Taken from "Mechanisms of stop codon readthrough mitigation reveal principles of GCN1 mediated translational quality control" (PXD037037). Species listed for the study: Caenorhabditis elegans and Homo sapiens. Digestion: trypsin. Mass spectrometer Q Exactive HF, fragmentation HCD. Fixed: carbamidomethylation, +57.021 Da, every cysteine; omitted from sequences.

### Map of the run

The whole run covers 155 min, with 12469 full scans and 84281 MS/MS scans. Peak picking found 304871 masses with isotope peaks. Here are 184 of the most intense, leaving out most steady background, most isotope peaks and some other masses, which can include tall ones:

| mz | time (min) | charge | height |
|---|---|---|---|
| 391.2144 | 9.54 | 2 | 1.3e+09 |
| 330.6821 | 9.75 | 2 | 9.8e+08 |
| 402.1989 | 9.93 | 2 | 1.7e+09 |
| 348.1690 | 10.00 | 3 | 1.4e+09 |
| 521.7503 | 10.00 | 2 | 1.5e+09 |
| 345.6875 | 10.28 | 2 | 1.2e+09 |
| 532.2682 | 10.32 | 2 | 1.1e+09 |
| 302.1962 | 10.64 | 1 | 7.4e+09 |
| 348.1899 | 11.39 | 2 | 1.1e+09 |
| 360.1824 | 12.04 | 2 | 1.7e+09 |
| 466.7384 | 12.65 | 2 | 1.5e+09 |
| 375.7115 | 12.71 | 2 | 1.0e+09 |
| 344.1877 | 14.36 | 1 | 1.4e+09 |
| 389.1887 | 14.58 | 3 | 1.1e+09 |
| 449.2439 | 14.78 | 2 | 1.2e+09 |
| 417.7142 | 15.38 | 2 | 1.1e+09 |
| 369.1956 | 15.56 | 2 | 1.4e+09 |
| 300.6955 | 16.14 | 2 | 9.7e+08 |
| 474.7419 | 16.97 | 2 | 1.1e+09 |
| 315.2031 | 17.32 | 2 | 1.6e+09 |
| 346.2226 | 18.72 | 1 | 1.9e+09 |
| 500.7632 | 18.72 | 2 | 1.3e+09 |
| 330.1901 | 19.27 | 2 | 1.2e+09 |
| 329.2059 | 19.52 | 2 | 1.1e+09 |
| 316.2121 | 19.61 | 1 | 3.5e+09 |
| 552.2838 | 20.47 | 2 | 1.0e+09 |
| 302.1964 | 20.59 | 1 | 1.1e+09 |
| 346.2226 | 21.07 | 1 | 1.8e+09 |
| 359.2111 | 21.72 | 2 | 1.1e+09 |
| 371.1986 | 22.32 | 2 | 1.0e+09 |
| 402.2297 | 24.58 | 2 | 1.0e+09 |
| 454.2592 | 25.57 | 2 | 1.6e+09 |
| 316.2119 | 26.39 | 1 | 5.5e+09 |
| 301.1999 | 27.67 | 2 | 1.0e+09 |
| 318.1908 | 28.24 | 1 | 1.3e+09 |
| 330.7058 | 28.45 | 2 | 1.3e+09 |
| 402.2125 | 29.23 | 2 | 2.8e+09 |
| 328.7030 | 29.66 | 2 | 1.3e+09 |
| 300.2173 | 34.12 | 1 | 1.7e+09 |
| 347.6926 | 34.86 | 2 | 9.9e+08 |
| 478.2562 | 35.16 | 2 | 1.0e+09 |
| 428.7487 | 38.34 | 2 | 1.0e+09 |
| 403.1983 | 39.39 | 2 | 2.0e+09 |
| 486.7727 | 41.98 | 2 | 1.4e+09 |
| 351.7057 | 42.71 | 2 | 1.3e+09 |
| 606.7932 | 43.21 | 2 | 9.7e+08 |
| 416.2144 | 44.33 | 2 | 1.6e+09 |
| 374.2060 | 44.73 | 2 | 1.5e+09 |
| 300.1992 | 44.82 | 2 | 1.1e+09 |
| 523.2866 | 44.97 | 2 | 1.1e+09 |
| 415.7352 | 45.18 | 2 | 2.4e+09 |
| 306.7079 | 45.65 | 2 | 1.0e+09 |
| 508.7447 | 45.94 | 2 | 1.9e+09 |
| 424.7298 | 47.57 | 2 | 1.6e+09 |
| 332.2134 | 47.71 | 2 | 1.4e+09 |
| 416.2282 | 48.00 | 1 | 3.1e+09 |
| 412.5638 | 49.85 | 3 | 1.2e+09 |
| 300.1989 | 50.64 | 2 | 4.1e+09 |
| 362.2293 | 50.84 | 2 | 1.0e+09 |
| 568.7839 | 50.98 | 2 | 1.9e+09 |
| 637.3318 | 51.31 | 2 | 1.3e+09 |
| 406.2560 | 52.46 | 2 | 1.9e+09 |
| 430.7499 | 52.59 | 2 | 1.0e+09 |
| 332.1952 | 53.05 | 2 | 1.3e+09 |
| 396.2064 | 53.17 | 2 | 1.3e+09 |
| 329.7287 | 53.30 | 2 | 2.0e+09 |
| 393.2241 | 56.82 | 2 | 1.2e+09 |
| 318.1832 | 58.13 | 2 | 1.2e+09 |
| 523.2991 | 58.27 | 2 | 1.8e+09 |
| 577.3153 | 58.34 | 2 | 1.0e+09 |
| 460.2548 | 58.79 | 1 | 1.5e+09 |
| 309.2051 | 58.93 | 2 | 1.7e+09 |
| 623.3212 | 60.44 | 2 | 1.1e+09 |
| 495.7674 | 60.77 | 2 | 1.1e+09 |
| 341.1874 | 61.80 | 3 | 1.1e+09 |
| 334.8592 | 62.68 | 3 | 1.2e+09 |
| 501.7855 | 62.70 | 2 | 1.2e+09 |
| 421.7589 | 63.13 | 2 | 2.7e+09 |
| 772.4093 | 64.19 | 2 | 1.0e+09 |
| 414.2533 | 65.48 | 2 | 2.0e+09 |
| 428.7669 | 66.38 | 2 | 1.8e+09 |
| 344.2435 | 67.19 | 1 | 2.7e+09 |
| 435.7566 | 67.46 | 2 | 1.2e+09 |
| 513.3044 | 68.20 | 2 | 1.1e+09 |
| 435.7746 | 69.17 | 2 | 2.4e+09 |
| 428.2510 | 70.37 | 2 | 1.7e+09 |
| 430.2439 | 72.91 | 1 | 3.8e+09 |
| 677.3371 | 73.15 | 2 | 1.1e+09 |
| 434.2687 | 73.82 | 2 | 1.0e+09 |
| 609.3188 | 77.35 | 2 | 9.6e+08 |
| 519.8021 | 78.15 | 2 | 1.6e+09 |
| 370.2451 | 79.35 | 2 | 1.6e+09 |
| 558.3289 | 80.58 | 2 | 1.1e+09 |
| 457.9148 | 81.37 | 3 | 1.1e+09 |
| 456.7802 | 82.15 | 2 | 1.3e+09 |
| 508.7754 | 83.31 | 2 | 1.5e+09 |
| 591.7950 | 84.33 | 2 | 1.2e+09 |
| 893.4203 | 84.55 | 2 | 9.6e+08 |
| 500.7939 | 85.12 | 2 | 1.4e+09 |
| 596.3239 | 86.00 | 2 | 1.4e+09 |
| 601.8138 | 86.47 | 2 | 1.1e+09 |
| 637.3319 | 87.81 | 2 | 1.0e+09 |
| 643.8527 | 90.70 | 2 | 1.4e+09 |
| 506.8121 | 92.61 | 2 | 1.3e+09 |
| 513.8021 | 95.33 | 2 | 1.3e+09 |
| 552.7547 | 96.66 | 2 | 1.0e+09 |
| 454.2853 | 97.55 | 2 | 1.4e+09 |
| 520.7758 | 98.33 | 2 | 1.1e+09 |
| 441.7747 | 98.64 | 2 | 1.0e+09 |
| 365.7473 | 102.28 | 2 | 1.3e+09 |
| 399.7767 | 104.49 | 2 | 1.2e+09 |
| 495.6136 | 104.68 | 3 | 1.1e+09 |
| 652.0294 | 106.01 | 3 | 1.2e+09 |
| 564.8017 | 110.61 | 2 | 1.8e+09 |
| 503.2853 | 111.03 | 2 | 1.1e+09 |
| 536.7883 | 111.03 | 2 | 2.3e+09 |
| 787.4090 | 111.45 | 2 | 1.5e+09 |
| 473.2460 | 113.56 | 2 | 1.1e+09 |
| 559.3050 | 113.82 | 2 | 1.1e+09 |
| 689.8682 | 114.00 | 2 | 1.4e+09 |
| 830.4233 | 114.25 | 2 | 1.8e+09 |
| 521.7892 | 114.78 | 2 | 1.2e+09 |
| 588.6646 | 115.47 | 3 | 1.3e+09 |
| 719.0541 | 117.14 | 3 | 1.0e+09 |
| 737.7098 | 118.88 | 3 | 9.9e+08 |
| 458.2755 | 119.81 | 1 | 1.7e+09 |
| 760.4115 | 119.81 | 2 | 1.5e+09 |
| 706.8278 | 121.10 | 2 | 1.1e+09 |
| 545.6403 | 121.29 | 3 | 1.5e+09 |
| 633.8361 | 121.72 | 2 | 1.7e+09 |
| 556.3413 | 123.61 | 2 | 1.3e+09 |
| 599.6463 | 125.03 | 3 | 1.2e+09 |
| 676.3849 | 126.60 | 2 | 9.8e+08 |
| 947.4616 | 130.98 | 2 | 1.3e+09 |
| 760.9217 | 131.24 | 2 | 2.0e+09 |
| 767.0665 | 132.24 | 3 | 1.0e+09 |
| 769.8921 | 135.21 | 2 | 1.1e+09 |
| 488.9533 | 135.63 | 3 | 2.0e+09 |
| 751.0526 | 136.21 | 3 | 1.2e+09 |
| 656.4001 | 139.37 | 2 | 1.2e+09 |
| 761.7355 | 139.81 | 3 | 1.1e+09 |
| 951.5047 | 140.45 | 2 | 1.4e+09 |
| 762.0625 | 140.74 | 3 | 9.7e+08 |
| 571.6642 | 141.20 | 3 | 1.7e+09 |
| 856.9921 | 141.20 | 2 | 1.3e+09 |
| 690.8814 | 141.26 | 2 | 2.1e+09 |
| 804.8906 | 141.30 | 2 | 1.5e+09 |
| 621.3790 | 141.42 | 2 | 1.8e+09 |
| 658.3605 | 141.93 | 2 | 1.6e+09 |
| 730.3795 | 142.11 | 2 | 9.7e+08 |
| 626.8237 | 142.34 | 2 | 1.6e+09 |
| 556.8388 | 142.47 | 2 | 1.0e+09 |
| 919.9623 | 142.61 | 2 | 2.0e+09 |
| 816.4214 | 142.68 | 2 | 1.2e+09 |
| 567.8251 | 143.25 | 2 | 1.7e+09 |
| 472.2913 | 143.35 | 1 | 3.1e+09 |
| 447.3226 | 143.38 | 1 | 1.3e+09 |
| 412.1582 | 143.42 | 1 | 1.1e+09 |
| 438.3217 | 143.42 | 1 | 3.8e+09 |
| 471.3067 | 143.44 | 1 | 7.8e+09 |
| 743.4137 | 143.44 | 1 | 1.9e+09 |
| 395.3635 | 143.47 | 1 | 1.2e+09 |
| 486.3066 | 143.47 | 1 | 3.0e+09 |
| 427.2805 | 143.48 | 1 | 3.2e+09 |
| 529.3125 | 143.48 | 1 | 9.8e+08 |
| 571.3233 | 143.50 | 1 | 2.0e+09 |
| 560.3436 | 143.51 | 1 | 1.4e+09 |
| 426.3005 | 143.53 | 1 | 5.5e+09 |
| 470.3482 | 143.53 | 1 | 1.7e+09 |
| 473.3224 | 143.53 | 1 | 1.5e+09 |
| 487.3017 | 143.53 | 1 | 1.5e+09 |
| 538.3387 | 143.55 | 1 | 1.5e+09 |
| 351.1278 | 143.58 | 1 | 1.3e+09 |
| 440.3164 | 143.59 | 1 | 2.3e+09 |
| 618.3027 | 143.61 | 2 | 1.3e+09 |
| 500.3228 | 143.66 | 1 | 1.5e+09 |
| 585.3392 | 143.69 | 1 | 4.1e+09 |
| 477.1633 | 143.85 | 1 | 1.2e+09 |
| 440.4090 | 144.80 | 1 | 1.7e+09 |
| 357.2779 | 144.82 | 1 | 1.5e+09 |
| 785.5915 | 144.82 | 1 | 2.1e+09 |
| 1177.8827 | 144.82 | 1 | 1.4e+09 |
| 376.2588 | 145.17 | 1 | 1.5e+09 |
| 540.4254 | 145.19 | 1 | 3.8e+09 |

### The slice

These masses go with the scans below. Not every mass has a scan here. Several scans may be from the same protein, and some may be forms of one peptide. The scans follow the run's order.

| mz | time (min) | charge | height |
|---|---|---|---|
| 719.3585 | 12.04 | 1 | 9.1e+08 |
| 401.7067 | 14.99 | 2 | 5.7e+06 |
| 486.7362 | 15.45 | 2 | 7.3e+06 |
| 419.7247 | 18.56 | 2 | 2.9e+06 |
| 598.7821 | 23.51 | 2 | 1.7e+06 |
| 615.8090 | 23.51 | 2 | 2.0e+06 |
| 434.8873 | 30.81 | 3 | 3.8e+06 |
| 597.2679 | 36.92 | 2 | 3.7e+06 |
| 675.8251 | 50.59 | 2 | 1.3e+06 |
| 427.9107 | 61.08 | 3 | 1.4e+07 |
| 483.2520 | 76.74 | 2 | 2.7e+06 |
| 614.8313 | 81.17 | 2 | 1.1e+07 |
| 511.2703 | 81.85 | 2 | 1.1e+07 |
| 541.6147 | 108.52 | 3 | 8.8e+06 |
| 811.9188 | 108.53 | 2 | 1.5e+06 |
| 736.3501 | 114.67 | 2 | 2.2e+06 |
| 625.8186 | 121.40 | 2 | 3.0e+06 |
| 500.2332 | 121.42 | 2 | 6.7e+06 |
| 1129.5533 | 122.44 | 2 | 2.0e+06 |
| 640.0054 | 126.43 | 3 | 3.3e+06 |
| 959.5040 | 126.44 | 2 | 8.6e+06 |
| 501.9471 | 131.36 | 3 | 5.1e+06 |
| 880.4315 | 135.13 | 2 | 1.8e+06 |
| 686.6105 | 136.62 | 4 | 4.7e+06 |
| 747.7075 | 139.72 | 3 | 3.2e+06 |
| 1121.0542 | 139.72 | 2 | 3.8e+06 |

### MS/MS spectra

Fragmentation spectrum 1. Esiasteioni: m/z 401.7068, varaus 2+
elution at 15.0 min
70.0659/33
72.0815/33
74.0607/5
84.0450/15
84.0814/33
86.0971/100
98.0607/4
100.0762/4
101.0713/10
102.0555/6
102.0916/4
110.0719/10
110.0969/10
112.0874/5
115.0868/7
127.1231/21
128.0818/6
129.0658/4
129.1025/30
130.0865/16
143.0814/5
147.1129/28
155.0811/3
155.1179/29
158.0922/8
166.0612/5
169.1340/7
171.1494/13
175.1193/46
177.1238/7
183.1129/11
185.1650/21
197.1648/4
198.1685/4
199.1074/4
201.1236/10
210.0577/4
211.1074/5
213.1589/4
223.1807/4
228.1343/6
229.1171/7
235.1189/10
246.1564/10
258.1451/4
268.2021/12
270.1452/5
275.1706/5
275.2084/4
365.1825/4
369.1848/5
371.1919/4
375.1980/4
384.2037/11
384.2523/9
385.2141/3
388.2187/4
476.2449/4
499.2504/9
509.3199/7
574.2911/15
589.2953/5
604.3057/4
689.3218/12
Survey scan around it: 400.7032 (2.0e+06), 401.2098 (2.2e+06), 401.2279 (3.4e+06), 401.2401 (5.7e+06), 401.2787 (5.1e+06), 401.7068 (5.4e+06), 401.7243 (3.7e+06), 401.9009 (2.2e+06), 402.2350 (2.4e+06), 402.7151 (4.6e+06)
Fragment annotation: 175.12: y1 +R; 246.16: y2 +A; 375.20: y3 +E; 574.29: y5 +AQ; 689.32: y6 +D; 229.12: b2 +LD; 158.09: y1-NH3; 211.11: b2-H2O; 201.12: a2; 84.05: imm(E-H2O); 86.10: imm(L/I); 101.07: imm(Q); 102.06: imm(E); 112.09: imm(R-NH3)
Peptide: LDAQEAR (prob. 95%)
Source protein: Spectrin beta chain (sma-1, G5EFW3)

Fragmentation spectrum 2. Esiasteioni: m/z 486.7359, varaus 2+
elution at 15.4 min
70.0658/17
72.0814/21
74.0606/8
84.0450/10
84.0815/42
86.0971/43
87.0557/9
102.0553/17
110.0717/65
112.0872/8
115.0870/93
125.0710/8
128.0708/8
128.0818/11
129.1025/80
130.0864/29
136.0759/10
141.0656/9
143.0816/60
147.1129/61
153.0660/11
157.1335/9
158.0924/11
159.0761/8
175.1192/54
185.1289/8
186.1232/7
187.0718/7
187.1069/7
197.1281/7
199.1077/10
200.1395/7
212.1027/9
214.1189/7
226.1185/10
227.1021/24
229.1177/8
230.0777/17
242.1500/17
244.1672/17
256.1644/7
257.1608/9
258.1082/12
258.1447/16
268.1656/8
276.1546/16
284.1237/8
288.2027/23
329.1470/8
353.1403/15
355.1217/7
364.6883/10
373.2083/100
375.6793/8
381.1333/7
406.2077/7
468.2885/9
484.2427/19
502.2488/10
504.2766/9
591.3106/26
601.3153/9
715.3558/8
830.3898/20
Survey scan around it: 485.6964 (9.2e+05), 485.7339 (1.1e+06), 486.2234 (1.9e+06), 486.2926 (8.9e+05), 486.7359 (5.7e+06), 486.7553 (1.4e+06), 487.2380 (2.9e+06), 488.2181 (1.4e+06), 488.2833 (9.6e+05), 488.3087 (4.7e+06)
Fragment annotation: 147.11: y1 +K; 276.15: y2 +E; 373.21: y3 +P; 502.25: y4 +E; 601.32: y5 +V; 715.36: y6 +N; 830.39: y7 +D; 143.08: b2 +AA; 258.11: b3 +D; 129.10: y1-H2O; 130.09: y1-NH3; 258.14: y2-H2O; 484.24: y4-H2O; 125.07: b2-H2O; 355.12: b4-NH3; 115.09: a2; 159.08: int AD-CO; 186.12: int NV-CO; 187.07: int AD; 199.11: int EP-CO; 214.12: int NV; 227.10: int EP; 229.12: int VE; 230.08: int DN; 329.15: int DNV; 70.07: imm(P); 72.08: imm(V); 84.05: imm(E-H2O); 84.08: imm(K-NH3); 87.06: imm(N); 102.06: imm(E)
Peptide: AADNVEPEK (prob. 99%)
Source protein: Major facilitator superfamily (MFS) profile domain-containing protein (C46C2.2, Q18655)

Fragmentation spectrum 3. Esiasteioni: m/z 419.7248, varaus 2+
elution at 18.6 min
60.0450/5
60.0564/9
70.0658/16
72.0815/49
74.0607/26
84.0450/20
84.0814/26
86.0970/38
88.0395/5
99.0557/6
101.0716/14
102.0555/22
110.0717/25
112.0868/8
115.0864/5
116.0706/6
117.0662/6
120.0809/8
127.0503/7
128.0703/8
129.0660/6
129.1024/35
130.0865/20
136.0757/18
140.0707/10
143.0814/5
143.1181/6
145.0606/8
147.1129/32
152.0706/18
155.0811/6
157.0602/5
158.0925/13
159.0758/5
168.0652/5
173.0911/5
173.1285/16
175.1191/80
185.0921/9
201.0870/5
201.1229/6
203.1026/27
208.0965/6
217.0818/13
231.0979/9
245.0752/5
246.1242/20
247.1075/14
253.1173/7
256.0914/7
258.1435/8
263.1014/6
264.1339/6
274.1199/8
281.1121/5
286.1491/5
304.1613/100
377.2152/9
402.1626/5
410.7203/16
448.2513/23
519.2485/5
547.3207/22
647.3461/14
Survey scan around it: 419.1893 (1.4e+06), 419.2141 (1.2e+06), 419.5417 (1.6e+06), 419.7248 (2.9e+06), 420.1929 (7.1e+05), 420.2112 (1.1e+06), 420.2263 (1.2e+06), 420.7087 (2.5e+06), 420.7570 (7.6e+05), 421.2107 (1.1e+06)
Fragment annotation: 175.12: y1 +R; 377.22: y3 +TT; 448.25: y4 +A; 547.32: y5 +V; 158.09: y1-NH3; 274.12: b2-H2O; 101.07: a1; 264.13: a2; 410.72: precursor-H2O++; 72.08: imm(V); 74.06: imm(T); 84.05: imm(Q-NH3); 112.09: imm(R-NH3); 136.08: imm(Y)
Peptide: QYVATTR (prob. 98%)
Source protein: Neprilysin (nep-22, Q22763)

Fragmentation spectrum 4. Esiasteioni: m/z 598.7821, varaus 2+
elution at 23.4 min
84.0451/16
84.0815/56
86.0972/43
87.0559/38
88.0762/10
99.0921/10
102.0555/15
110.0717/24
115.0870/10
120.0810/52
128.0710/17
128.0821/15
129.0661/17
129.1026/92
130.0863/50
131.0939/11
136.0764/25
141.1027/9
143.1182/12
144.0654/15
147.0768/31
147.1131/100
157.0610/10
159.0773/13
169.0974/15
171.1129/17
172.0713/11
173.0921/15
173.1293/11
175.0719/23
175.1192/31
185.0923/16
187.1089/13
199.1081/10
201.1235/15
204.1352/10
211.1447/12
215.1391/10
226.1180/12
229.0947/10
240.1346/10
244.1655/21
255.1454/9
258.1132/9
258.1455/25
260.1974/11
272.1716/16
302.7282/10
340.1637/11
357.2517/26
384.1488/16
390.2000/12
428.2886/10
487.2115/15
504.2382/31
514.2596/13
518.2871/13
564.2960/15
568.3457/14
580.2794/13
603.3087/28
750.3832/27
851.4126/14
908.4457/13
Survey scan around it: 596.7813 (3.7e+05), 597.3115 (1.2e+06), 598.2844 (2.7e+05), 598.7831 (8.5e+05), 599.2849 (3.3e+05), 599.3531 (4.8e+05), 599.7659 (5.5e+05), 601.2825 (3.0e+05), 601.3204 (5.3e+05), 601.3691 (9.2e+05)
Fragment annotation: 147.11: y1 +K; 390.20: y3 +NE; 504.24: y4 +N; 603.31: y5 +V; 750.38: y6 +F; 851.41: y7 +T; 908.45: y8 +G; 175.07: b2 +SS; 129.10: y1-H2O; 130.09: y1-NH3; 258.15: y2-H2O; 487.21: y4-NH3; 157.06: b2-H2O; 147.08: a2; 84.05: imm(E-H2O); 84.08: imm(K-NH3); 87.06: imm(N); 102.06: imm(E); 120.08: imm(F)
Peptide: SSNGTFVNNEK (prob. 99%)
Source protein: FHA domain-containing protein (slmp-1, U4PEB6)

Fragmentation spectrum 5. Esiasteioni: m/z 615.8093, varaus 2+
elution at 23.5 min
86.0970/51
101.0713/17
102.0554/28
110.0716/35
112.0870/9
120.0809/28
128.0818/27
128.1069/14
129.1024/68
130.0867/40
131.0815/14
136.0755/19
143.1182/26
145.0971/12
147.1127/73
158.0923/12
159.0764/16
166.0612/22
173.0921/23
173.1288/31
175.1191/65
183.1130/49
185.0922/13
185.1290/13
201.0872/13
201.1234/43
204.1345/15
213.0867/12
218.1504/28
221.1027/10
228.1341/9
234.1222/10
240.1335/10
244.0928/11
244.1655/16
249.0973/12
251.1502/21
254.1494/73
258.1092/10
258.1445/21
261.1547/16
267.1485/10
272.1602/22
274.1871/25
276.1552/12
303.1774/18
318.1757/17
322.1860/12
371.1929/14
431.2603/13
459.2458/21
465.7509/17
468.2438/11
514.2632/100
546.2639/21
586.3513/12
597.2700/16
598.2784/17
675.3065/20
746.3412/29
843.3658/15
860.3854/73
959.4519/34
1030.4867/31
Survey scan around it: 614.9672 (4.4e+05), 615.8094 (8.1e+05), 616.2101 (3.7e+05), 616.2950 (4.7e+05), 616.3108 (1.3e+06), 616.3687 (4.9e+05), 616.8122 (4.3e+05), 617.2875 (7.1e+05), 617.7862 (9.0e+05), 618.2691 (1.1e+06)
Fragment annotation: 175.12: y1 +R; 303.18: y2 +Q; 546.26: y4 +NE; 675.31: y5 +E; 746.34: y6 +A; 860.39: y7 +N; 959.45: y8 +V; 1030.49: y9 +A; 201.12: b2 +VT; 272.16: b3 +A; 158.09: y1-NH3; 843.37: y7-NH3; 183.11: b2-H2O; 254.15: b3-H2O; 468.24: b5-NH3; 173.13: a2; 244.17: a3; 101.07: imm(Q); 102.06: imm(E); 112.09: imm(R-NH3)
Peptide: VTAVNAENEQR (prob. 99%)
Source protein: TPR_MLP1_2 domain-containing protein (npp-21, Q5WRT9)

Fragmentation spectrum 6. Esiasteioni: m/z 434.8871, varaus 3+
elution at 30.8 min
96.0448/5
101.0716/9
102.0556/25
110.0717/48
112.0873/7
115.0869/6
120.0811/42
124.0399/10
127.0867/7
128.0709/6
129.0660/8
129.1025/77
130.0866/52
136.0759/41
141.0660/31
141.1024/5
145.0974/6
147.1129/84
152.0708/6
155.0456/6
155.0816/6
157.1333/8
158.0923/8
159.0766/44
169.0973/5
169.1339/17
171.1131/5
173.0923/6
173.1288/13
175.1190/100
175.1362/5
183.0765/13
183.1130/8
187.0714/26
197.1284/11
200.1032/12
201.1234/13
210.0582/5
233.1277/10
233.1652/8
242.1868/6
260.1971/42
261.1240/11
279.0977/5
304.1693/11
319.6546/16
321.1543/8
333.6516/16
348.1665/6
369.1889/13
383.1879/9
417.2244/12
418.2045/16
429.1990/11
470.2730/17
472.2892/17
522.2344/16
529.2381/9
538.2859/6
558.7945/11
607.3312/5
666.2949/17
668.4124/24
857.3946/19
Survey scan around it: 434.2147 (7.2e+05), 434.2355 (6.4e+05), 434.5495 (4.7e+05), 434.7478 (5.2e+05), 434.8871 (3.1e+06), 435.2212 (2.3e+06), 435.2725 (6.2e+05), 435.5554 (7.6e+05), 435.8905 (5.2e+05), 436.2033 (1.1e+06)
Fragment annotation: 147.11: y1 +K; 260.20: y2 +L; 538.29: y4 +YD; 558.79: y9++; 187.07: b2 +GE; 529.24: b5 +ADR; 666.29: b6 +H; 333.65: b6++; 383.19: b7++ +V; 522.23: b9++ +YD; 129.10: y1-H2O; 130.09: y1-NH3; 242.19: y2-H2O; 159.08: a2; 102.06: imm(E); 110.07: imm(H); 112.09: imm(R-NH3); 136.08: imm(Y)
Peptide: GEADRHVYDLK (prob. 99%)
Source protein: Nucleolar GTP-binding protein 1 (nog-1, O44411)

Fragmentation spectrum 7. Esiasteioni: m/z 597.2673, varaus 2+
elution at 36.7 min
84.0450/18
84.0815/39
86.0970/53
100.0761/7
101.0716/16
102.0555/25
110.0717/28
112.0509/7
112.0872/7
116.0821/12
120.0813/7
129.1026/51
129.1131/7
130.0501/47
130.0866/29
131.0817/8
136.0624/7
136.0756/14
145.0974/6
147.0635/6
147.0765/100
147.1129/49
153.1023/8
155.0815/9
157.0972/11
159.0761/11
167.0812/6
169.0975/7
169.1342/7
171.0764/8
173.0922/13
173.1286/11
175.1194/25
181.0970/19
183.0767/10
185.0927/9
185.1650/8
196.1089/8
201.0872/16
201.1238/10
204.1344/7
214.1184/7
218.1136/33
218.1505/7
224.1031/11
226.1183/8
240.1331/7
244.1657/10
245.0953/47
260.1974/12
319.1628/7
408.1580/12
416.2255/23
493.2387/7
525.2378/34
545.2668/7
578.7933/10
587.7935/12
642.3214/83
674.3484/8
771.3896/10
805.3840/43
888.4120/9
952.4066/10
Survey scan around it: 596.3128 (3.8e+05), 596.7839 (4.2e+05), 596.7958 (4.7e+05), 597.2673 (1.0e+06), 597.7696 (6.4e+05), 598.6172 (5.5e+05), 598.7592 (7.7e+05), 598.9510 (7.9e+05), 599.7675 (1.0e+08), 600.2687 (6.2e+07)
Fragment annotation: 175.12: y1 +R; 416.23: y4 +PSG; 545.27: y5 +E; 642.32: y6 +P; 805.38: y7 +Y; 525.24: y9++ +PM(ox); 493.24: y9-CH4SO++; 224.10: b3-H2O; 214.12: a3; 408.16: int PM(ox)Y; 84.05: imm(E-H2O); 102.06: imm(E); 112.09: imm(R-NH3); 129.11: imm(R); 136.08: imm(Y)
Peptide: GSPM(ox)YPEPSGR (prob. 99%)
Source protein: Neprilysin (nep-22, Q22763)

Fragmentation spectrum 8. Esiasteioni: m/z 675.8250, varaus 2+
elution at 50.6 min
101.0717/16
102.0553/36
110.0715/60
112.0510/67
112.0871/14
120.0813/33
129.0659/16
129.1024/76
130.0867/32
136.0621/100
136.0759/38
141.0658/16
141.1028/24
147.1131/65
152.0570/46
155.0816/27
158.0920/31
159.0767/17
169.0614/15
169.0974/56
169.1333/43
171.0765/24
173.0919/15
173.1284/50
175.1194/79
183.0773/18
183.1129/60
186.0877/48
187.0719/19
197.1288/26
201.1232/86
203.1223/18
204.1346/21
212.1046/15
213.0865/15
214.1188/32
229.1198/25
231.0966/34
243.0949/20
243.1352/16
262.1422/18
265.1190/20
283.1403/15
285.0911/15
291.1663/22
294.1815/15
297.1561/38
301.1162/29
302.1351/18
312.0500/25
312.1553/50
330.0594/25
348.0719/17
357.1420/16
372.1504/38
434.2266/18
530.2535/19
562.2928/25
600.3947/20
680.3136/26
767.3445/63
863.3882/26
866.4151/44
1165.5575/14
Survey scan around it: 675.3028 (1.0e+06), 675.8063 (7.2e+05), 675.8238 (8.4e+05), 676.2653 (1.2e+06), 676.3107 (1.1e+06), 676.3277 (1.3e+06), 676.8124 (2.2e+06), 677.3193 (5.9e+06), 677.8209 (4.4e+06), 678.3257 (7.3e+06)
Fragment annotation: 175.12: y1 +R; 680.31: y6; 767.34: y7 +S; 866.42: y8 +V; 1165.56: y11 +DAL; 186.09: b2 +NA; 301.12: b3 +D; 372.15: b4 +A; 169.06: b2-NH3; 158.09: a2; 112.09: imm(R-NH3); 136.08: imm(Y)
Peptide: NADALVSGGNNYR (prob. 99%)
Source protein: Spectrin beta chain (sma-1, G5EFW3)

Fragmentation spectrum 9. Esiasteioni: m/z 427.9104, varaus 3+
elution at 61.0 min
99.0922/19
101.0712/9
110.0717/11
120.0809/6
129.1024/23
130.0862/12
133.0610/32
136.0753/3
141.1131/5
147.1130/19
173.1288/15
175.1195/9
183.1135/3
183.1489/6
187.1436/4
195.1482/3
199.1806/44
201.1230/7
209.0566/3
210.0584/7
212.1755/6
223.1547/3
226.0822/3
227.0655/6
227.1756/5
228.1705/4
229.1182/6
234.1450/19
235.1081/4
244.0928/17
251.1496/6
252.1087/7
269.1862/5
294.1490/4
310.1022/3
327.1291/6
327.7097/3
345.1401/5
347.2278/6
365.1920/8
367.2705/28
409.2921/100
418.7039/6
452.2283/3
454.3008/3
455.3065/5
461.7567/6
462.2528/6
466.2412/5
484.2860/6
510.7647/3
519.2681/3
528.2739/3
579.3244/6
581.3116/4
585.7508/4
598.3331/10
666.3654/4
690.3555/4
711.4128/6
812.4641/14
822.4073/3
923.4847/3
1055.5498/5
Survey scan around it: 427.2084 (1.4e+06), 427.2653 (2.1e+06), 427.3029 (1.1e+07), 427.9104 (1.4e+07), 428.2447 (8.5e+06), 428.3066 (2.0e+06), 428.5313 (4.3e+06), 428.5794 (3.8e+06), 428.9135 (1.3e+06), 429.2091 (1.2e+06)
Fragment annotation: 147.11: y1 +K; 234.15: y2 +S; 347.23: y3 +L; 484.29: y4 +H; 598.33: y5 +N; 711.41: y6 +L; 812.46: y7 +T; 1055.55: y9 +DQ; 528.27: y9++; 227.18: b2 +II; 129.10: y1-H2O; 130.09: y1-NH3; 581.31: y5-NH3; 923.48: y8-NH3; 461.76: y8-H2O++; 462.25: y8-NH3++; 519.27: y9-H2O++; 199.18: a2; 327.13: int DQT-H2O; 345.14: int DQT; 365.19: int LNH; 452.23: int NHLS; 466.24: int TLNH; 101.07: imm(Q); 110.07: imm(H)
Peptide: IIDQTLNHLSK (prob. 99%)
Source protein: Charged multivesicular body protein 6 (vps-20, Q9BL60)

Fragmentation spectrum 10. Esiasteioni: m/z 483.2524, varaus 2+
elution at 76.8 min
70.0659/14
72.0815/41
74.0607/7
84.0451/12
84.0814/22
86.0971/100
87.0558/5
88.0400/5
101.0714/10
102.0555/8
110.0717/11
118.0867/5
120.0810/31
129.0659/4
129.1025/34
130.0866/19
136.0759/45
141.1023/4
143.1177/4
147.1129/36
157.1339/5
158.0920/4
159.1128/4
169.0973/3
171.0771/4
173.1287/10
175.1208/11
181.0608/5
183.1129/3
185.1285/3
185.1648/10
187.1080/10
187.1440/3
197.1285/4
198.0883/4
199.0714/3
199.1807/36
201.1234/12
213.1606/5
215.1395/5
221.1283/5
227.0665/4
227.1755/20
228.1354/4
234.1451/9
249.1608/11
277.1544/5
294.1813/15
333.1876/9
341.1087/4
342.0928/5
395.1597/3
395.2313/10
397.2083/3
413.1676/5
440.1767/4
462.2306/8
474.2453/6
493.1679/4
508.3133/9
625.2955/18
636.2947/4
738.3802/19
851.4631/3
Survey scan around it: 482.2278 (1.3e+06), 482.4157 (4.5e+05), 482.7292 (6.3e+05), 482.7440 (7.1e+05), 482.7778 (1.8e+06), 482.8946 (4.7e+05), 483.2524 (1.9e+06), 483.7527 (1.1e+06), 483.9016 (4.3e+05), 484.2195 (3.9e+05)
Fragment annotation: 147.11: y1 +K; 294.18: y2 +F; 395.23: y3 +T; 508.31: y4 +L; 129.10: y1-H2O; 130.09: y1-NH3; 277.15: y2-NH3; 227.07: b2-NH3; 341.11: b3-H2O; 342.09: b3-NH3; 440.18: b4-H2O; 101.07: a1; 474.25: precursor-H2O++; 185.16: int VL-CO; 187.14: int LT-CO; 197.13: int LT-H2O; 213.16: int VL; 215.14: int LT; 72.08: imm(V); 74.06: imm(T); 84.05: imm(Q-NH3); 84.08: imm(K-NH3); 86.10: imm(L/I); 88.04: imm(D); 120.08: imm(F)
Peptide: QDDVLTFK (prob. 98%)
Source protein: Uncharacterized protein F07F6.4 (F07F6.4, Q09531)

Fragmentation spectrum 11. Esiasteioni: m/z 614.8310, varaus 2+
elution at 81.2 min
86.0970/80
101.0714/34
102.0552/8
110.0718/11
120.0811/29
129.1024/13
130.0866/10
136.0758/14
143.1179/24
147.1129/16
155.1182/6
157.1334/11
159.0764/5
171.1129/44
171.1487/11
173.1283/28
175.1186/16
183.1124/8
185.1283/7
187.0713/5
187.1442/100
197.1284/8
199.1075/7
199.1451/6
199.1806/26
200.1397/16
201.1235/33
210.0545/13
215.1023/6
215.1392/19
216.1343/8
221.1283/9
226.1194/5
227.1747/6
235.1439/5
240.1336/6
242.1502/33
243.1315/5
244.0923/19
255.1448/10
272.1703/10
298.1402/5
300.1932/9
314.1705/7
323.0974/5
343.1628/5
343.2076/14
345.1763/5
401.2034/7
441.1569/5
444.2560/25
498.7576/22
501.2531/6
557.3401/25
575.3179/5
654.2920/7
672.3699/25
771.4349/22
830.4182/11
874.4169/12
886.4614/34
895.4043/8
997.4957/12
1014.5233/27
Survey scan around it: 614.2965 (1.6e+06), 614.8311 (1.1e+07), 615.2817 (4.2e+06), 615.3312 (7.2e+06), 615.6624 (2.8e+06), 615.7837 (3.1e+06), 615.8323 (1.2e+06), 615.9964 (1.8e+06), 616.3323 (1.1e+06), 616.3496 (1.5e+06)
Fragment annotation: 175.12: y1 +R; 272.17: y2 +P; 343.21: y3 +A; 444.26: y4 +T; 557.34: y5 +L; 672.37: y6 +D; 771.43: y7 +V; 1014.52: y9 +QD; 215.14: b2 +TL; 886.46: b8; 255.14: y2-NH3; 997.50: y9-NH3; 498.76: y9-H2O++; 197.13: b2-H2O; 187.14: a2; 215.10: int DV; 242.15: int LQ; 244.09: int QD; 343.16: int QDV; 401.20: int DLTA; 86.10: imm(L/I); 101.07: imm(Q)
Peptide: TLQDVDLTAPR (prob. 99%)
Source protein: Multidrug resistance protein mrp-7 (mrp-7, Q9U2G5)

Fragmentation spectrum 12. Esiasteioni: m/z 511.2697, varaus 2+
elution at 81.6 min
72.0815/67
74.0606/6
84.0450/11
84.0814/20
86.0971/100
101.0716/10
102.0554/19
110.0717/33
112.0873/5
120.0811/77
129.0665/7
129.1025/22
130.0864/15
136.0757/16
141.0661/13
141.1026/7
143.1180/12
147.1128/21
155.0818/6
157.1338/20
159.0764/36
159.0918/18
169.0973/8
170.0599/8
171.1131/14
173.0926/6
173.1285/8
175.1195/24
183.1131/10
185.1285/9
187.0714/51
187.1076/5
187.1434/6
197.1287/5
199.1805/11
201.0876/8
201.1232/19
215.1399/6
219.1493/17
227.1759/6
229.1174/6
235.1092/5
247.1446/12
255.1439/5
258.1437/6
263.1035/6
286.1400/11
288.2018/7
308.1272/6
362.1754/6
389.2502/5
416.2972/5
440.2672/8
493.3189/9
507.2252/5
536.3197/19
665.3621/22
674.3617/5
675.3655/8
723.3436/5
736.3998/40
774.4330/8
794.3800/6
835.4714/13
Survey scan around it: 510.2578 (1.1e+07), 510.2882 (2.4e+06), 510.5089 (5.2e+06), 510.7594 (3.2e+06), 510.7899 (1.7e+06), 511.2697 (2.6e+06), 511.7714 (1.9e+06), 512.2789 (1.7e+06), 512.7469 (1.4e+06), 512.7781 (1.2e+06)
Fragment annotation: 175.12: y1 +R; 288.20: y2 +I; 389.25: y3 +T; 536.32: y4 +F; 665.36: y5 +E; 736.40: y6 +A; 835.47: y7 +V; 187.07: b2 +GE; 286.14: b3 +V; 159.08: a2; 258.14: a3; 143.12: int VA-CO; 171.11: int VA; 173.09: int AE-CO; 187.14: int TI-CO; 197.13: int TI-H2O; 201.09: int AE; 201.12: int EV-CO; 215.14: int TI; 229.12: int EV; 72.08: imm(V); 74.06: imm(T); 84.05: imm(E-H2O); 86.10: imm(L/I); 102.06: imm(E); 112.09: imm(R-NH3); 120.08: imm(F)
Peptide: GEVAEFTIR (prob. 99%)
Source protein: peptidylprolyl isomerase (fkb-6, O45418)

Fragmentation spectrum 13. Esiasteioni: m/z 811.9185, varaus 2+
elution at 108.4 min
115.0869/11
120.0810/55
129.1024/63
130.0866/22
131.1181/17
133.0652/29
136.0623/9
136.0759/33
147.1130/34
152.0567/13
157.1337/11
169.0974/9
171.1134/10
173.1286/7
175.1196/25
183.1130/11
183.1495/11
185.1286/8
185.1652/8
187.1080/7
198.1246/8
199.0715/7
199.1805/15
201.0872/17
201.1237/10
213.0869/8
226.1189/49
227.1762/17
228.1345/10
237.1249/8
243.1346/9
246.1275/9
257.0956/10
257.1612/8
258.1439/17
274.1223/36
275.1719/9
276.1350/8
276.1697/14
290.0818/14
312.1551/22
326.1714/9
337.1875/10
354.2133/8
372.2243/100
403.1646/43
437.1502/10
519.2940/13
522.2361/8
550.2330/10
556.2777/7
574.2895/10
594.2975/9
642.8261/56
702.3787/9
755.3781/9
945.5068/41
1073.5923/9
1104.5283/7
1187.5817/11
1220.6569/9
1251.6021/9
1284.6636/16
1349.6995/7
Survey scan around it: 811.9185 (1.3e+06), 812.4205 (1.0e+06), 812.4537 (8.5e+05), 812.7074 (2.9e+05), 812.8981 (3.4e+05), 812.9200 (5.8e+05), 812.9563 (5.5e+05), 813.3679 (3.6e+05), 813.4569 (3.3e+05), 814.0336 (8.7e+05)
Fragment annotation: 147.11: y1 +K; 275.17: y2 +Q; 372.22: y3 +P; 519.29: y4 +F; 945.51: y8; 1073.59: y9 +K; 1220.66: y10 +F; 1349.70: y11 +E; 755.38: y12++ +C; 274.12: b2 +LC; 403.16: b3 +E; 550.23: b4 +F; 1104.53: b9; 1251.60: b10 +F; 129.10: y1-H2O; 130.09: y1-NH3; 257.16: y2-H2O; 258.14: y2-NH3; 354.21: y3-H2O; 246.13: a2; 522.24: a4; 326.17: int PDI; 437.15: int CEF; 574.29: int PDITF; 120.08: imm(F)
Peptide: LCEFKPDITFPQK (prob. 99%)
Source protein: Endonuclease G, mitochondrial (cps-6, Q95NM6)

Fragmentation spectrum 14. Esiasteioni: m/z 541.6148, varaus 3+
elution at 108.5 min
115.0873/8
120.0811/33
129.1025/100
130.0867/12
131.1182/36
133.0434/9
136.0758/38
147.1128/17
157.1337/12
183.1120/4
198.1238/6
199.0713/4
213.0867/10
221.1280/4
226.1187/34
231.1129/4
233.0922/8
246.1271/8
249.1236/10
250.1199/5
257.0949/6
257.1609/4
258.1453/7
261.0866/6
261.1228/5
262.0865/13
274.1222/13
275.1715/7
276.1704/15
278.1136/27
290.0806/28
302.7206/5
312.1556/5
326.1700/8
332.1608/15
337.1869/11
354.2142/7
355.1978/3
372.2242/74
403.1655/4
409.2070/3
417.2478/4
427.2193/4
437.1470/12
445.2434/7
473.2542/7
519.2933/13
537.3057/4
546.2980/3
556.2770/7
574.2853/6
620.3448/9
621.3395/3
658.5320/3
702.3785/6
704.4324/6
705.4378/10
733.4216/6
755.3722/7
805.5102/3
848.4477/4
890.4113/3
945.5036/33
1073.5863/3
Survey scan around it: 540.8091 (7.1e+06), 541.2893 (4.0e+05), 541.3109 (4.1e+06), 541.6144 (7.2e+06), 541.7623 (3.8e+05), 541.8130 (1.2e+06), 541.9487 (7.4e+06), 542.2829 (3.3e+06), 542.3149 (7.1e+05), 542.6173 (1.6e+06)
The same neutral mass as scan 13, in a different charge state and at about the same time. Recurring here: that scan's b3, y1, y2, y3, y4, y8, y9 and y12++.
Fragment annotation: 147.11: y1 +K; 275.17: y2 +Q; 372.22: y3 +P; 519.29: y4 +F; 620.34: y5 +T; 733.42: y6 +I; 848.45: y7 +D; 945.50: y8 +P; 473.25: y8++; 1073.59: y9 +K; 537.31: y9++; 755.37: y12++ +CEF; 274.12: b2 +LC; 403.17: b3 +E; 890.41: b7; 129.10: y1-H2O; 130.09: y1-NH3; 257.16: y2-H2O; 258.15: y2-NH3; 354.21: y3-H2O; 355.20: y3-NH3; 246.13: a2; 326.17: int PDI; 427.22: int PDIT; 437.15: int CEF; 574.29: int PDITF; 120.08: imm(F); 133.04: imm(C(cam))
Peptide: LCEFKPDITFPQK (prob. 99%)
Source protein: Endonuclease G, mitochondrial (cps-6, Q95NM6)

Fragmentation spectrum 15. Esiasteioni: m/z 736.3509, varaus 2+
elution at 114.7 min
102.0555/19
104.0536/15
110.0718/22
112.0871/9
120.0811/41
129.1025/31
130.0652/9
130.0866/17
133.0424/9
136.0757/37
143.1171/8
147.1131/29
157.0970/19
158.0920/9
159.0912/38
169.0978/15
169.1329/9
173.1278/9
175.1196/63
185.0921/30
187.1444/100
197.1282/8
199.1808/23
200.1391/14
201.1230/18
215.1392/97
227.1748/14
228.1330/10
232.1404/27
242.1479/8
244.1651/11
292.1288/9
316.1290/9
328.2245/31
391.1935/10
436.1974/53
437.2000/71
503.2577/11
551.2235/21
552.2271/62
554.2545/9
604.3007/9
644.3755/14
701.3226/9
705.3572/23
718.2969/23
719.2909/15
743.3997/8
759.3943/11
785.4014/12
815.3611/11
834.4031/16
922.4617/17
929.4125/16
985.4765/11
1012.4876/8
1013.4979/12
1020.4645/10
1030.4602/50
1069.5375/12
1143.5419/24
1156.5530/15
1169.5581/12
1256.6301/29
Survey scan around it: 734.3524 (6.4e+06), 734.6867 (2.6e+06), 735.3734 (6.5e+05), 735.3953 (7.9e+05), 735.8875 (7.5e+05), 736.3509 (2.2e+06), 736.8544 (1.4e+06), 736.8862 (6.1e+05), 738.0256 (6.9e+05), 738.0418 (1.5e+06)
Fragment annotation: 175.12: y1 +R; 232.14: y2 +G; 644.38: y6; 759.39: y7 +D; 922.46: y8 +Y; 1069.54: y9 +F; 1156.55: y10 +S; 185.09: b2 +SP; 316.13: b3 +M; 158.09: y1-NH3; 157.10: a2; 104.05: imm(M); 112.09: imm(R-NH3); 120.08: imm(F); 136.08: imm(Y)
Peptide: SPMSFYDTTPLGR (prob. 99%)
Source protein: Multidrug resistance protein mrp-7 (mrp-7, Q9U2G5)

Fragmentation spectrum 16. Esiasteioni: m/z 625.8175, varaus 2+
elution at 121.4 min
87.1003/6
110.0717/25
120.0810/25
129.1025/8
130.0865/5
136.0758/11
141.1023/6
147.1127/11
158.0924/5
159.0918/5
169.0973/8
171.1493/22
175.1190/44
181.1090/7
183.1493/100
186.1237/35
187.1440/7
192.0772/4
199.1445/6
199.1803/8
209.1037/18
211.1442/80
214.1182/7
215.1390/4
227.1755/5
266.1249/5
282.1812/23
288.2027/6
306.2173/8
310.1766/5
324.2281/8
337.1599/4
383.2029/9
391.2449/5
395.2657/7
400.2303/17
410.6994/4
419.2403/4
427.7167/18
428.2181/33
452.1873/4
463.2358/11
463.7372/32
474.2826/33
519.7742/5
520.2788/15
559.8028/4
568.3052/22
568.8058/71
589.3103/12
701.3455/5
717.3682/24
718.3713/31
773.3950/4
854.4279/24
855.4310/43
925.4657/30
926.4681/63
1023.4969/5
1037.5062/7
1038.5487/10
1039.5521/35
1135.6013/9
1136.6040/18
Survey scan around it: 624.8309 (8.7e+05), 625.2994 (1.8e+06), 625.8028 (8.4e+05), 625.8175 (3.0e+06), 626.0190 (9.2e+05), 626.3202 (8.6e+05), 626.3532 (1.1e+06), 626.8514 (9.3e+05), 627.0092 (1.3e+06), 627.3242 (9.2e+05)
Fragment annotation: 147.11: y1 +K; 1037.51: y9; 1136.60: y10 +V; 568.81: y10++; 214.12: b2 +NV; 129.10: y1-H2O; 130.09: y1-NH3; 186.12: a2; 120.08: imm(F)
Peptide: NVTEDVDAFLK (prob. 50%); alternatively KIGCGNFGELR (prob. 5%)
Source protein: Deoxynucleoside triphosphate triphosphohydrolase sahd-1 (sahd-1, Q09374), if the peptide is right

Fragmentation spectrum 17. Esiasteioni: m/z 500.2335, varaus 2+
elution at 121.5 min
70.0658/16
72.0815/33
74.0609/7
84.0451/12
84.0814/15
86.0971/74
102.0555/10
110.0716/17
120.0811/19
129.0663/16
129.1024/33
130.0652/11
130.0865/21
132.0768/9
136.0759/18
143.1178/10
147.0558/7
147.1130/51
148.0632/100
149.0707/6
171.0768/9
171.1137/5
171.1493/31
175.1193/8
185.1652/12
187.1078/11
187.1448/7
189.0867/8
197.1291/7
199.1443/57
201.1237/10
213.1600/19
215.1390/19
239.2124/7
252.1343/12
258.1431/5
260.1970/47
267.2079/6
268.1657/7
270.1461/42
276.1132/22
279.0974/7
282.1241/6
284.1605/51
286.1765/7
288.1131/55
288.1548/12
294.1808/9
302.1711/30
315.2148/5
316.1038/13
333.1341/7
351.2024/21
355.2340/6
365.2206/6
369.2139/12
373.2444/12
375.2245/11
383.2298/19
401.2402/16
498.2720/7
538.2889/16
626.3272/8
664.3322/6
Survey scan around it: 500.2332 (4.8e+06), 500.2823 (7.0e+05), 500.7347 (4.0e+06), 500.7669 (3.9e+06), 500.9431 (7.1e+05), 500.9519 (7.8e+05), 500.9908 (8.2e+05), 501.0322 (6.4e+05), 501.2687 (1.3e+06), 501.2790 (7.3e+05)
Fragment annotation: none made
Peptide: unknown

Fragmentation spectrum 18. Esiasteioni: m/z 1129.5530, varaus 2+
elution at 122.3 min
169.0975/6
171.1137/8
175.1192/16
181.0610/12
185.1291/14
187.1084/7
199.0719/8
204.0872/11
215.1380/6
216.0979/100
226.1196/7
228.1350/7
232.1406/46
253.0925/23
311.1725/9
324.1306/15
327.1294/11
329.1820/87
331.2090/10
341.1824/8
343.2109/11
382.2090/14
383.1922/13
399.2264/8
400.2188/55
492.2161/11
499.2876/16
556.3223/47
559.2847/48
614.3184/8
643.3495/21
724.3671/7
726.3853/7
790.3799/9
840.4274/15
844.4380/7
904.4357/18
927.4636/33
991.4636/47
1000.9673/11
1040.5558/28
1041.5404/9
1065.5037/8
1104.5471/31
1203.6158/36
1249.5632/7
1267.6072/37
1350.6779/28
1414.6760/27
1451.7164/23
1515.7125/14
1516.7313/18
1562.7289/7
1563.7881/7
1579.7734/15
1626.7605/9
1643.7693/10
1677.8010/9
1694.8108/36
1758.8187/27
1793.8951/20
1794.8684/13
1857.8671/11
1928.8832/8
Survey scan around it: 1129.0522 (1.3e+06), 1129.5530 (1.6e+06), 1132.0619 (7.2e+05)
Fragment annotation: 175.12: y1 +R; 232.14: y2 +G; 331.21: y3 +V; 556.32: y5 +PQ; 643.35: y6 +S; 790.38: y7 +M(ox); 904.44: y8 +N; 991.46: y9 +S; 1104.55: y10 +L; 1267.61: y11 +Y; 1414.68: y12 +F; 1515.71: y13 +T; 1643.77: y14 +Q; 1758.82: y15 +D; 1857.87: y16 +V; 216.10: b2 +SQ; 329.18: b3 +L; 400.22: b4 +A; 499.29: b5 +V; 614.32: b6 +D; 726.39: y7-CH4SO; 840.43: y8-CH4SO; 927.46: y9-CH4SO; 1203.62: y11-CH4SO; 1350.68: y12-CH4SO; 1626.76: y14-NH3; 1694.81: y15-CH4SO; 199.07: b2-NH3; 311.17: b3-H2O; 382.21: b4-H2O; 383.19: b4-NH3; 724.37: b7-H2O; 171.11: int AV; 185.13: int LA; 226.12: int PQ; 228.14: int QV; 399.23: int LAVD
Peptide: SQLAVDQTFYLSNM(ox)SPQVGR isolated at M+1 (prob. 99%)
Source protein: Endonuclease G, mitochondrial (cps-6, Q95NM6)

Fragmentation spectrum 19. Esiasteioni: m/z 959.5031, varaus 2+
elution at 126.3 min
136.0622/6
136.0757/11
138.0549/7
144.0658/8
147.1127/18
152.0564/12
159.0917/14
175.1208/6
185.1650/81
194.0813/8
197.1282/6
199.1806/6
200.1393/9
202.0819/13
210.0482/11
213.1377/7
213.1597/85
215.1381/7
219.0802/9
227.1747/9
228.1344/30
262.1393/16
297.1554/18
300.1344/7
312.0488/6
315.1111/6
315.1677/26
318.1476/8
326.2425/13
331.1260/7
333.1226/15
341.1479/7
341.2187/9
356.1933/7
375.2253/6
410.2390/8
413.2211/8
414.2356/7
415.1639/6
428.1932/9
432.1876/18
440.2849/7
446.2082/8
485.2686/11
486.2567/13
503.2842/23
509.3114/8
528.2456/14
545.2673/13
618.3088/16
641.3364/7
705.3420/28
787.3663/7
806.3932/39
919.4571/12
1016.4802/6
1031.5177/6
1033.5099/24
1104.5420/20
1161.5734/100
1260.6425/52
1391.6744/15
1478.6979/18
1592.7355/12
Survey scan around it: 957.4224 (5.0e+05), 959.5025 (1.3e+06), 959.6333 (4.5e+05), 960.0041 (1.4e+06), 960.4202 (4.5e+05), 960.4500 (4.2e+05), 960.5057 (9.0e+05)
Fragment annotation: 147.11: y1 +K; 262.14: y2 +D; 375.23: y3 +L; 503.28: y4 +Q; 618.31: y5 +D; 705.34: y6 +S; 806.39: y7 +T; 919.46: y8 +I; 1033.51: y9 +N; 1104.54: y10 +A; 1161.57: y11 +G; 1260.64: y12 +V; 1391.67: y13 +M; 1478.70: y14 +S; 1592.74: y15 +N; 213.16: b2 +VI; 326.24: b3 +L; 440.28: b4 +N; 485.27: y4-H2O; 486.26: y4-NH3; 1016.48: y9-NH3; 509.31: b5-H2O; 641.34: b6-NH3; 185.17: a2; 197.13: int IT-H2O; 199.18: int IL-CO; 200.14: int LN-CO; 202.08: int NS; 215.14: int IT; 219.08: int SM; 227.17: int IL; 228.13: int LN; 297.16: int LNS-H2O; 315.11: int NSM-H2O; 315.17: int LNS; 318.15: int SMV; 331.13: int SDQ; 333.12: int NSM; 341.22: int ILN; 356.19: int GANI; 432.19: int NSMV; 446.21: int LNSM
Peptide: VILNSMVGANITSDQLDK (prob. 99%)
Source protein: EF-hand domain-containing protein (chpf-1, Q23643)

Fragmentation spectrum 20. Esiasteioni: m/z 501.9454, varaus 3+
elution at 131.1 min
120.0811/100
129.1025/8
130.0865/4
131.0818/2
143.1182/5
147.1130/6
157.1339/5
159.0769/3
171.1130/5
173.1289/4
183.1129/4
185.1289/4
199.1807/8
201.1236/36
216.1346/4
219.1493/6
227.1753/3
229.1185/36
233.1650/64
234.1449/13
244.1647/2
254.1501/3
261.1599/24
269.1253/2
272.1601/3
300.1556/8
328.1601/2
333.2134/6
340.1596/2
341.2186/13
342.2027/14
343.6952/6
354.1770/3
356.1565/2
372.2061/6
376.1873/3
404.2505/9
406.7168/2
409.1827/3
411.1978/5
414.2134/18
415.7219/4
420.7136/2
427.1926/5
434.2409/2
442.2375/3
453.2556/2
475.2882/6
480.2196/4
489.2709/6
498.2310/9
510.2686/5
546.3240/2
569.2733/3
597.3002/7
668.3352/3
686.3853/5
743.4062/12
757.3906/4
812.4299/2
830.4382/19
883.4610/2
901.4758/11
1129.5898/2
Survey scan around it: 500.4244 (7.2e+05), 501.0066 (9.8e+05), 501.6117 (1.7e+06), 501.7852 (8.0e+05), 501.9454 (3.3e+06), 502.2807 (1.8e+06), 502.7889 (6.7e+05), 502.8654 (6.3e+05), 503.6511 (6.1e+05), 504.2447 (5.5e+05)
Fragment annotation: 147.11: y1 +K; 244.16: y2 +P; 341.22: y3 +P; 171.11: y3++; 227.18: b2 +LL; 686.39: b6; 343.70: b6++; 489.27: b9++ +PPP; 129.10: y1-H2O; 130.09: y1-NH3; 510.27: y4-NH3; 199.18: a2
Peptide: LLTSRDPPPWPPK (prob. 15%); alternatively LLFAFKMYDLNK isolated at M+1 (prob. 10%)

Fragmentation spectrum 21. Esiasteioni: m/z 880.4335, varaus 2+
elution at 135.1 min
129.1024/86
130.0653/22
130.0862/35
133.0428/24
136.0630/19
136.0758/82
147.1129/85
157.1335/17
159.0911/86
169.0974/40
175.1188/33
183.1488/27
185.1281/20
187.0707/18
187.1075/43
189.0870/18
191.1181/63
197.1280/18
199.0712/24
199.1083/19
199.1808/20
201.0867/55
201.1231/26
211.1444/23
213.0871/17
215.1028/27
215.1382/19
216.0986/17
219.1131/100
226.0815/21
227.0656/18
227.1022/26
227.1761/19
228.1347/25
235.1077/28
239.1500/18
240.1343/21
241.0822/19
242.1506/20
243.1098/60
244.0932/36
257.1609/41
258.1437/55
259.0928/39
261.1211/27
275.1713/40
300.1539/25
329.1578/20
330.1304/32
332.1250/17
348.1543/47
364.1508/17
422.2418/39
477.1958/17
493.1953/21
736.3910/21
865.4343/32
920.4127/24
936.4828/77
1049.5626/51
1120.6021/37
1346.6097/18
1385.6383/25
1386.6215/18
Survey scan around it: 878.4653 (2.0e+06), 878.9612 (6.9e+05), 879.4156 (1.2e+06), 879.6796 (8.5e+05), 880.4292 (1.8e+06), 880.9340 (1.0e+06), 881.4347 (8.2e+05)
Fragment annotation: 147.11: y1 +K; 275.17: y2 +Q; 422.24: y3 +F; 736.39: y6 +SNL; 865.43: y7 +E; 936.48: y8 +A; 1049.56: y9 +L; 1120.60: y10 +A; 219.11: b2 +FA; 348.15: b3 +E; 477.20: b4 +E; 129.10: y1-H2O; 130.09: y1-NH3; 257.16: y2-H2O; 258.14: y2-NH3; 191.12: a2; 330.13: int AEE; 364.15: int EYA; 493.20: int AEEY; 136.08: imm(Y)
Peptide: FAEEYALAESNLFQK (prob. 99%)
Source protein: DNA replication complex GINS protein SLD5 (sld-5, Q9U2W9)

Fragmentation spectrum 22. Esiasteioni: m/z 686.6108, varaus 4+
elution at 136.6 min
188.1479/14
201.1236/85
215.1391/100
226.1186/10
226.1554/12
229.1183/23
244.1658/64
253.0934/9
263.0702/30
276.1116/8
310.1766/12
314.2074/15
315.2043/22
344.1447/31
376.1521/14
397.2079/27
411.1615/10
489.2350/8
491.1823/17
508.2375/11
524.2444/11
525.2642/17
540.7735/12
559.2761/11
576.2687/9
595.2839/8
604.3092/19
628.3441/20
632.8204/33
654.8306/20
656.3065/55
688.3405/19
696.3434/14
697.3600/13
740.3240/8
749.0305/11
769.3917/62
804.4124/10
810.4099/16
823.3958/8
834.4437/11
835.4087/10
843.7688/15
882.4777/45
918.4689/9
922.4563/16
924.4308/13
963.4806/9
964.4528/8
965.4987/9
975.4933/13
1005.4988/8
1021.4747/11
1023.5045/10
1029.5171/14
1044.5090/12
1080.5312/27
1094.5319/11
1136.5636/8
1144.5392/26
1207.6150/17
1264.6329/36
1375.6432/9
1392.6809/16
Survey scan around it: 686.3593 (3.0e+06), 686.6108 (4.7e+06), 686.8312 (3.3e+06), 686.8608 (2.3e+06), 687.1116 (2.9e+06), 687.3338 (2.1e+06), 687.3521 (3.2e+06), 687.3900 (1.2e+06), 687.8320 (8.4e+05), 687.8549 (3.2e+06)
Fragment annotation: 244.17: y2 +PK; 315.20: y3 +A; 834.44: y7; 963.48: y8 +E; 1207.62: y10 +PF; 604.31: y10++; 1264.63: y11 +G; 632.82: y11++; 1392.68: y12 +Q; 975.49: y17++; 696.34: y18+++ +H; 1094.53: y19++ +T; 749.03: y20+++ +G; 810.41: y22+++ +AI; 215.14: b2 +TL; 314.21: b3 +V; 226.16: y2-H2O; 1375.64: y12-NH3; 688.34: y12-NH3++; 344.14: int DLD; 411.16: int GTHD
Peptide: TLVAIGTHDLDTIQGPFEYRAEAPK isolated at M+1 (prob. 98%)
Source protein: Phenylalanine--tRNA ligase beta subunit (fars-3, Q19713)

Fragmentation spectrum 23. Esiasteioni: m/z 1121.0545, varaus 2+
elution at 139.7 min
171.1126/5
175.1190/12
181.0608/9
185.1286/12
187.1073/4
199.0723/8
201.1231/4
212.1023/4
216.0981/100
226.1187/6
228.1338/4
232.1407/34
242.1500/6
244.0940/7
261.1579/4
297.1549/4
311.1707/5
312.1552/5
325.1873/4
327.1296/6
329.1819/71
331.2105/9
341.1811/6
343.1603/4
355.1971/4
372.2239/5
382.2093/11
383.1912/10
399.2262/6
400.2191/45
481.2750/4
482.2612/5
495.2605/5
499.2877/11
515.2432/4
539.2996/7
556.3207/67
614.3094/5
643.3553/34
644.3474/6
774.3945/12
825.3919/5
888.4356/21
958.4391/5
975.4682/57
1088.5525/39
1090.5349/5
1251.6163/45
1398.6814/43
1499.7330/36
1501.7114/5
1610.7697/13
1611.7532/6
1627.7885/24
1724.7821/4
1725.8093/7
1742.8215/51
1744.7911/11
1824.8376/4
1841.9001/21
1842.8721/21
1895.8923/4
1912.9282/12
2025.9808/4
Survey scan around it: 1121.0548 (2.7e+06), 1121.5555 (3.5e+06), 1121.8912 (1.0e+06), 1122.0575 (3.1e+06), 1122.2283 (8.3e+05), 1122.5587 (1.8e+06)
Fragment annotation: 175.12: y1 +R; 232.14: y2 +G; 331.21: y3 +V; 556.32: y5 +PQ; 643.36: y6 +S; 774.39: y7 +M; 888.44: y8 +N; 975.47: y9 +S; 1088.55: y10 +L; 1251.62: y11 +Y; 1398.68: y12 +F; 1499.73: y13 +T; 1627.79: y14 +Q; 1742.82: y15 +D; 1841.90: y16 +V; 1912.93: y17 +A; 216.10: b2 +SQ; 329.18: b3 +L; 400.22: b4 +A; 499.29: b5 +V; 614.31: b6 +D; 539.30: y5-NH3; 958.44: y9-NH3; 1610.77: y14-NH3; 1895.89: y17-NH3; 199.07: b2-NH3; 311.17: b3-H2O; 312.16: b3-NH3; 382.21: b4-H2O; 383.19: b4-NH3; 481.28: b5-H2O; 482.26: b5-NH3; 372.22: a4; 171.11: int AV; 185.13: int LA; 201.12: int LS; 226.12: int PQ; 228.13: int QV; 242.15: int QL; 244.09: int DQ; 325.19: int PQV; 343.16: int VDQ; 399.23: int LAVD
Peptide: SQLAVDQTFYLSNMSPQVGR (prob. 99%)
Source protein: Endonuclease G, mitochondrial (cps-6, Q95NM6)

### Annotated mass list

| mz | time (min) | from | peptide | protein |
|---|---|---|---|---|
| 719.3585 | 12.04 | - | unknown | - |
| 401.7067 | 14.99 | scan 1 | LDAQEAR | sma-1 |
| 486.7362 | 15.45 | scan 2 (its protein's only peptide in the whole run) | AADNVEPEK | C46C2.2 (rests on one peptide) |
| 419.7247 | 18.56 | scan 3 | QYVATTR | nep-22 |
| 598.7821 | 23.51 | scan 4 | SSNGTFVNNEK | slmp-1 |
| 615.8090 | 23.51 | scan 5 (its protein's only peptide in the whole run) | VTAVNAENEQR | npp-21 (rests on one peptide) |
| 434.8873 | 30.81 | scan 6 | GEADRHVYDLK | nog-1 |
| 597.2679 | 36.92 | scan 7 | GSPM(ox)YPEPSGR | nep-22 |
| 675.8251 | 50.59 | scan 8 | NADALVSGGNNYR | sma-1 |
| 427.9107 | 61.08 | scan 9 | IIDQTLNHLSK | vps-20 |
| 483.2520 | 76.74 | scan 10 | QDDVLTFK | F07F6.4 |
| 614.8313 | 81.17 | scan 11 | TLQDVDLTAPR | mrp-7 |
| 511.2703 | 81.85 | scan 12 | GEVAEFTIR | fkb-6 |
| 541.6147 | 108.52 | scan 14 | LCEFKPDITFPQK | cps-6 |
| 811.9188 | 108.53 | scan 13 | LCEFKPDITFPQK | cps-6 |
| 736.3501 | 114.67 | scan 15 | SPMSFYDTTPLGR | mrp-7 |
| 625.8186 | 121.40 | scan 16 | NVTEDVDAFLK (only a guess) | sahd-1, if the peptide is right |
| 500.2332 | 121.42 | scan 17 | unknown | - |
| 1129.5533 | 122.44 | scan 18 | SQLAVDQTFYLSNM(ox)SPQVGR isolated at M+1 | cps-6 |
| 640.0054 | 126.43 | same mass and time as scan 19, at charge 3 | VILNSMVGANITSDQLDK | chpf-1 |
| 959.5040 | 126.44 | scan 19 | VILNSMVGANITSDQLDK | chpf-1 |
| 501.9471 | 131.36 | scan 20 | LLTSRDPPPWPPK (only a guess) | - |
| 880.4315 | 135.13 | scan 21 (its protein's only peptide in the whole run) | FAEEYALAESNLFQK | sld-5 (rests on one peptide) |
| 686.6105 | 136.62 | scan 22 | TLVAIGTHDLDTIQGPFEYRAEAPK isolated at M+1 | fars-3 |
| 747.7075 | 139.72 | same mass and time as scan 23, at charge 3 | SQLAVDQTFYLSNMSPQVGR | cps-6 |
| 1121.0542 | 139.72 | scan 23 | SQLAVDQTFYLSNMSPQVGR | cps-6 |

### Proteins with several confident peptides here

- Scans 1 and 8: 2 peptides of Spectrin beta chain (sma-1, G5EFW3). These scans cover residues 1393-1399 and 2787-2799 of its 4166 residues.
- Scans 3 and 7: 2 peptides of Neprilysin (nep-22, Q22763). These scans cover residues 703-709 and 781-791 of its 798 residues.
- Scans 11 and 15: 2 peptides of Multidrug resistance protein mrp-7 (mrp-7, Q9U2G5). These scans cover residues 641-651 and 1045-1057 of its 1525 residues.
- Scans 13, 14, 18 and 23: 2 peptides of Endonuclease G, mitochondrial (cps-6, Q95NM6). These scans cover residues 119-131 and 158-177 of its 308 residues.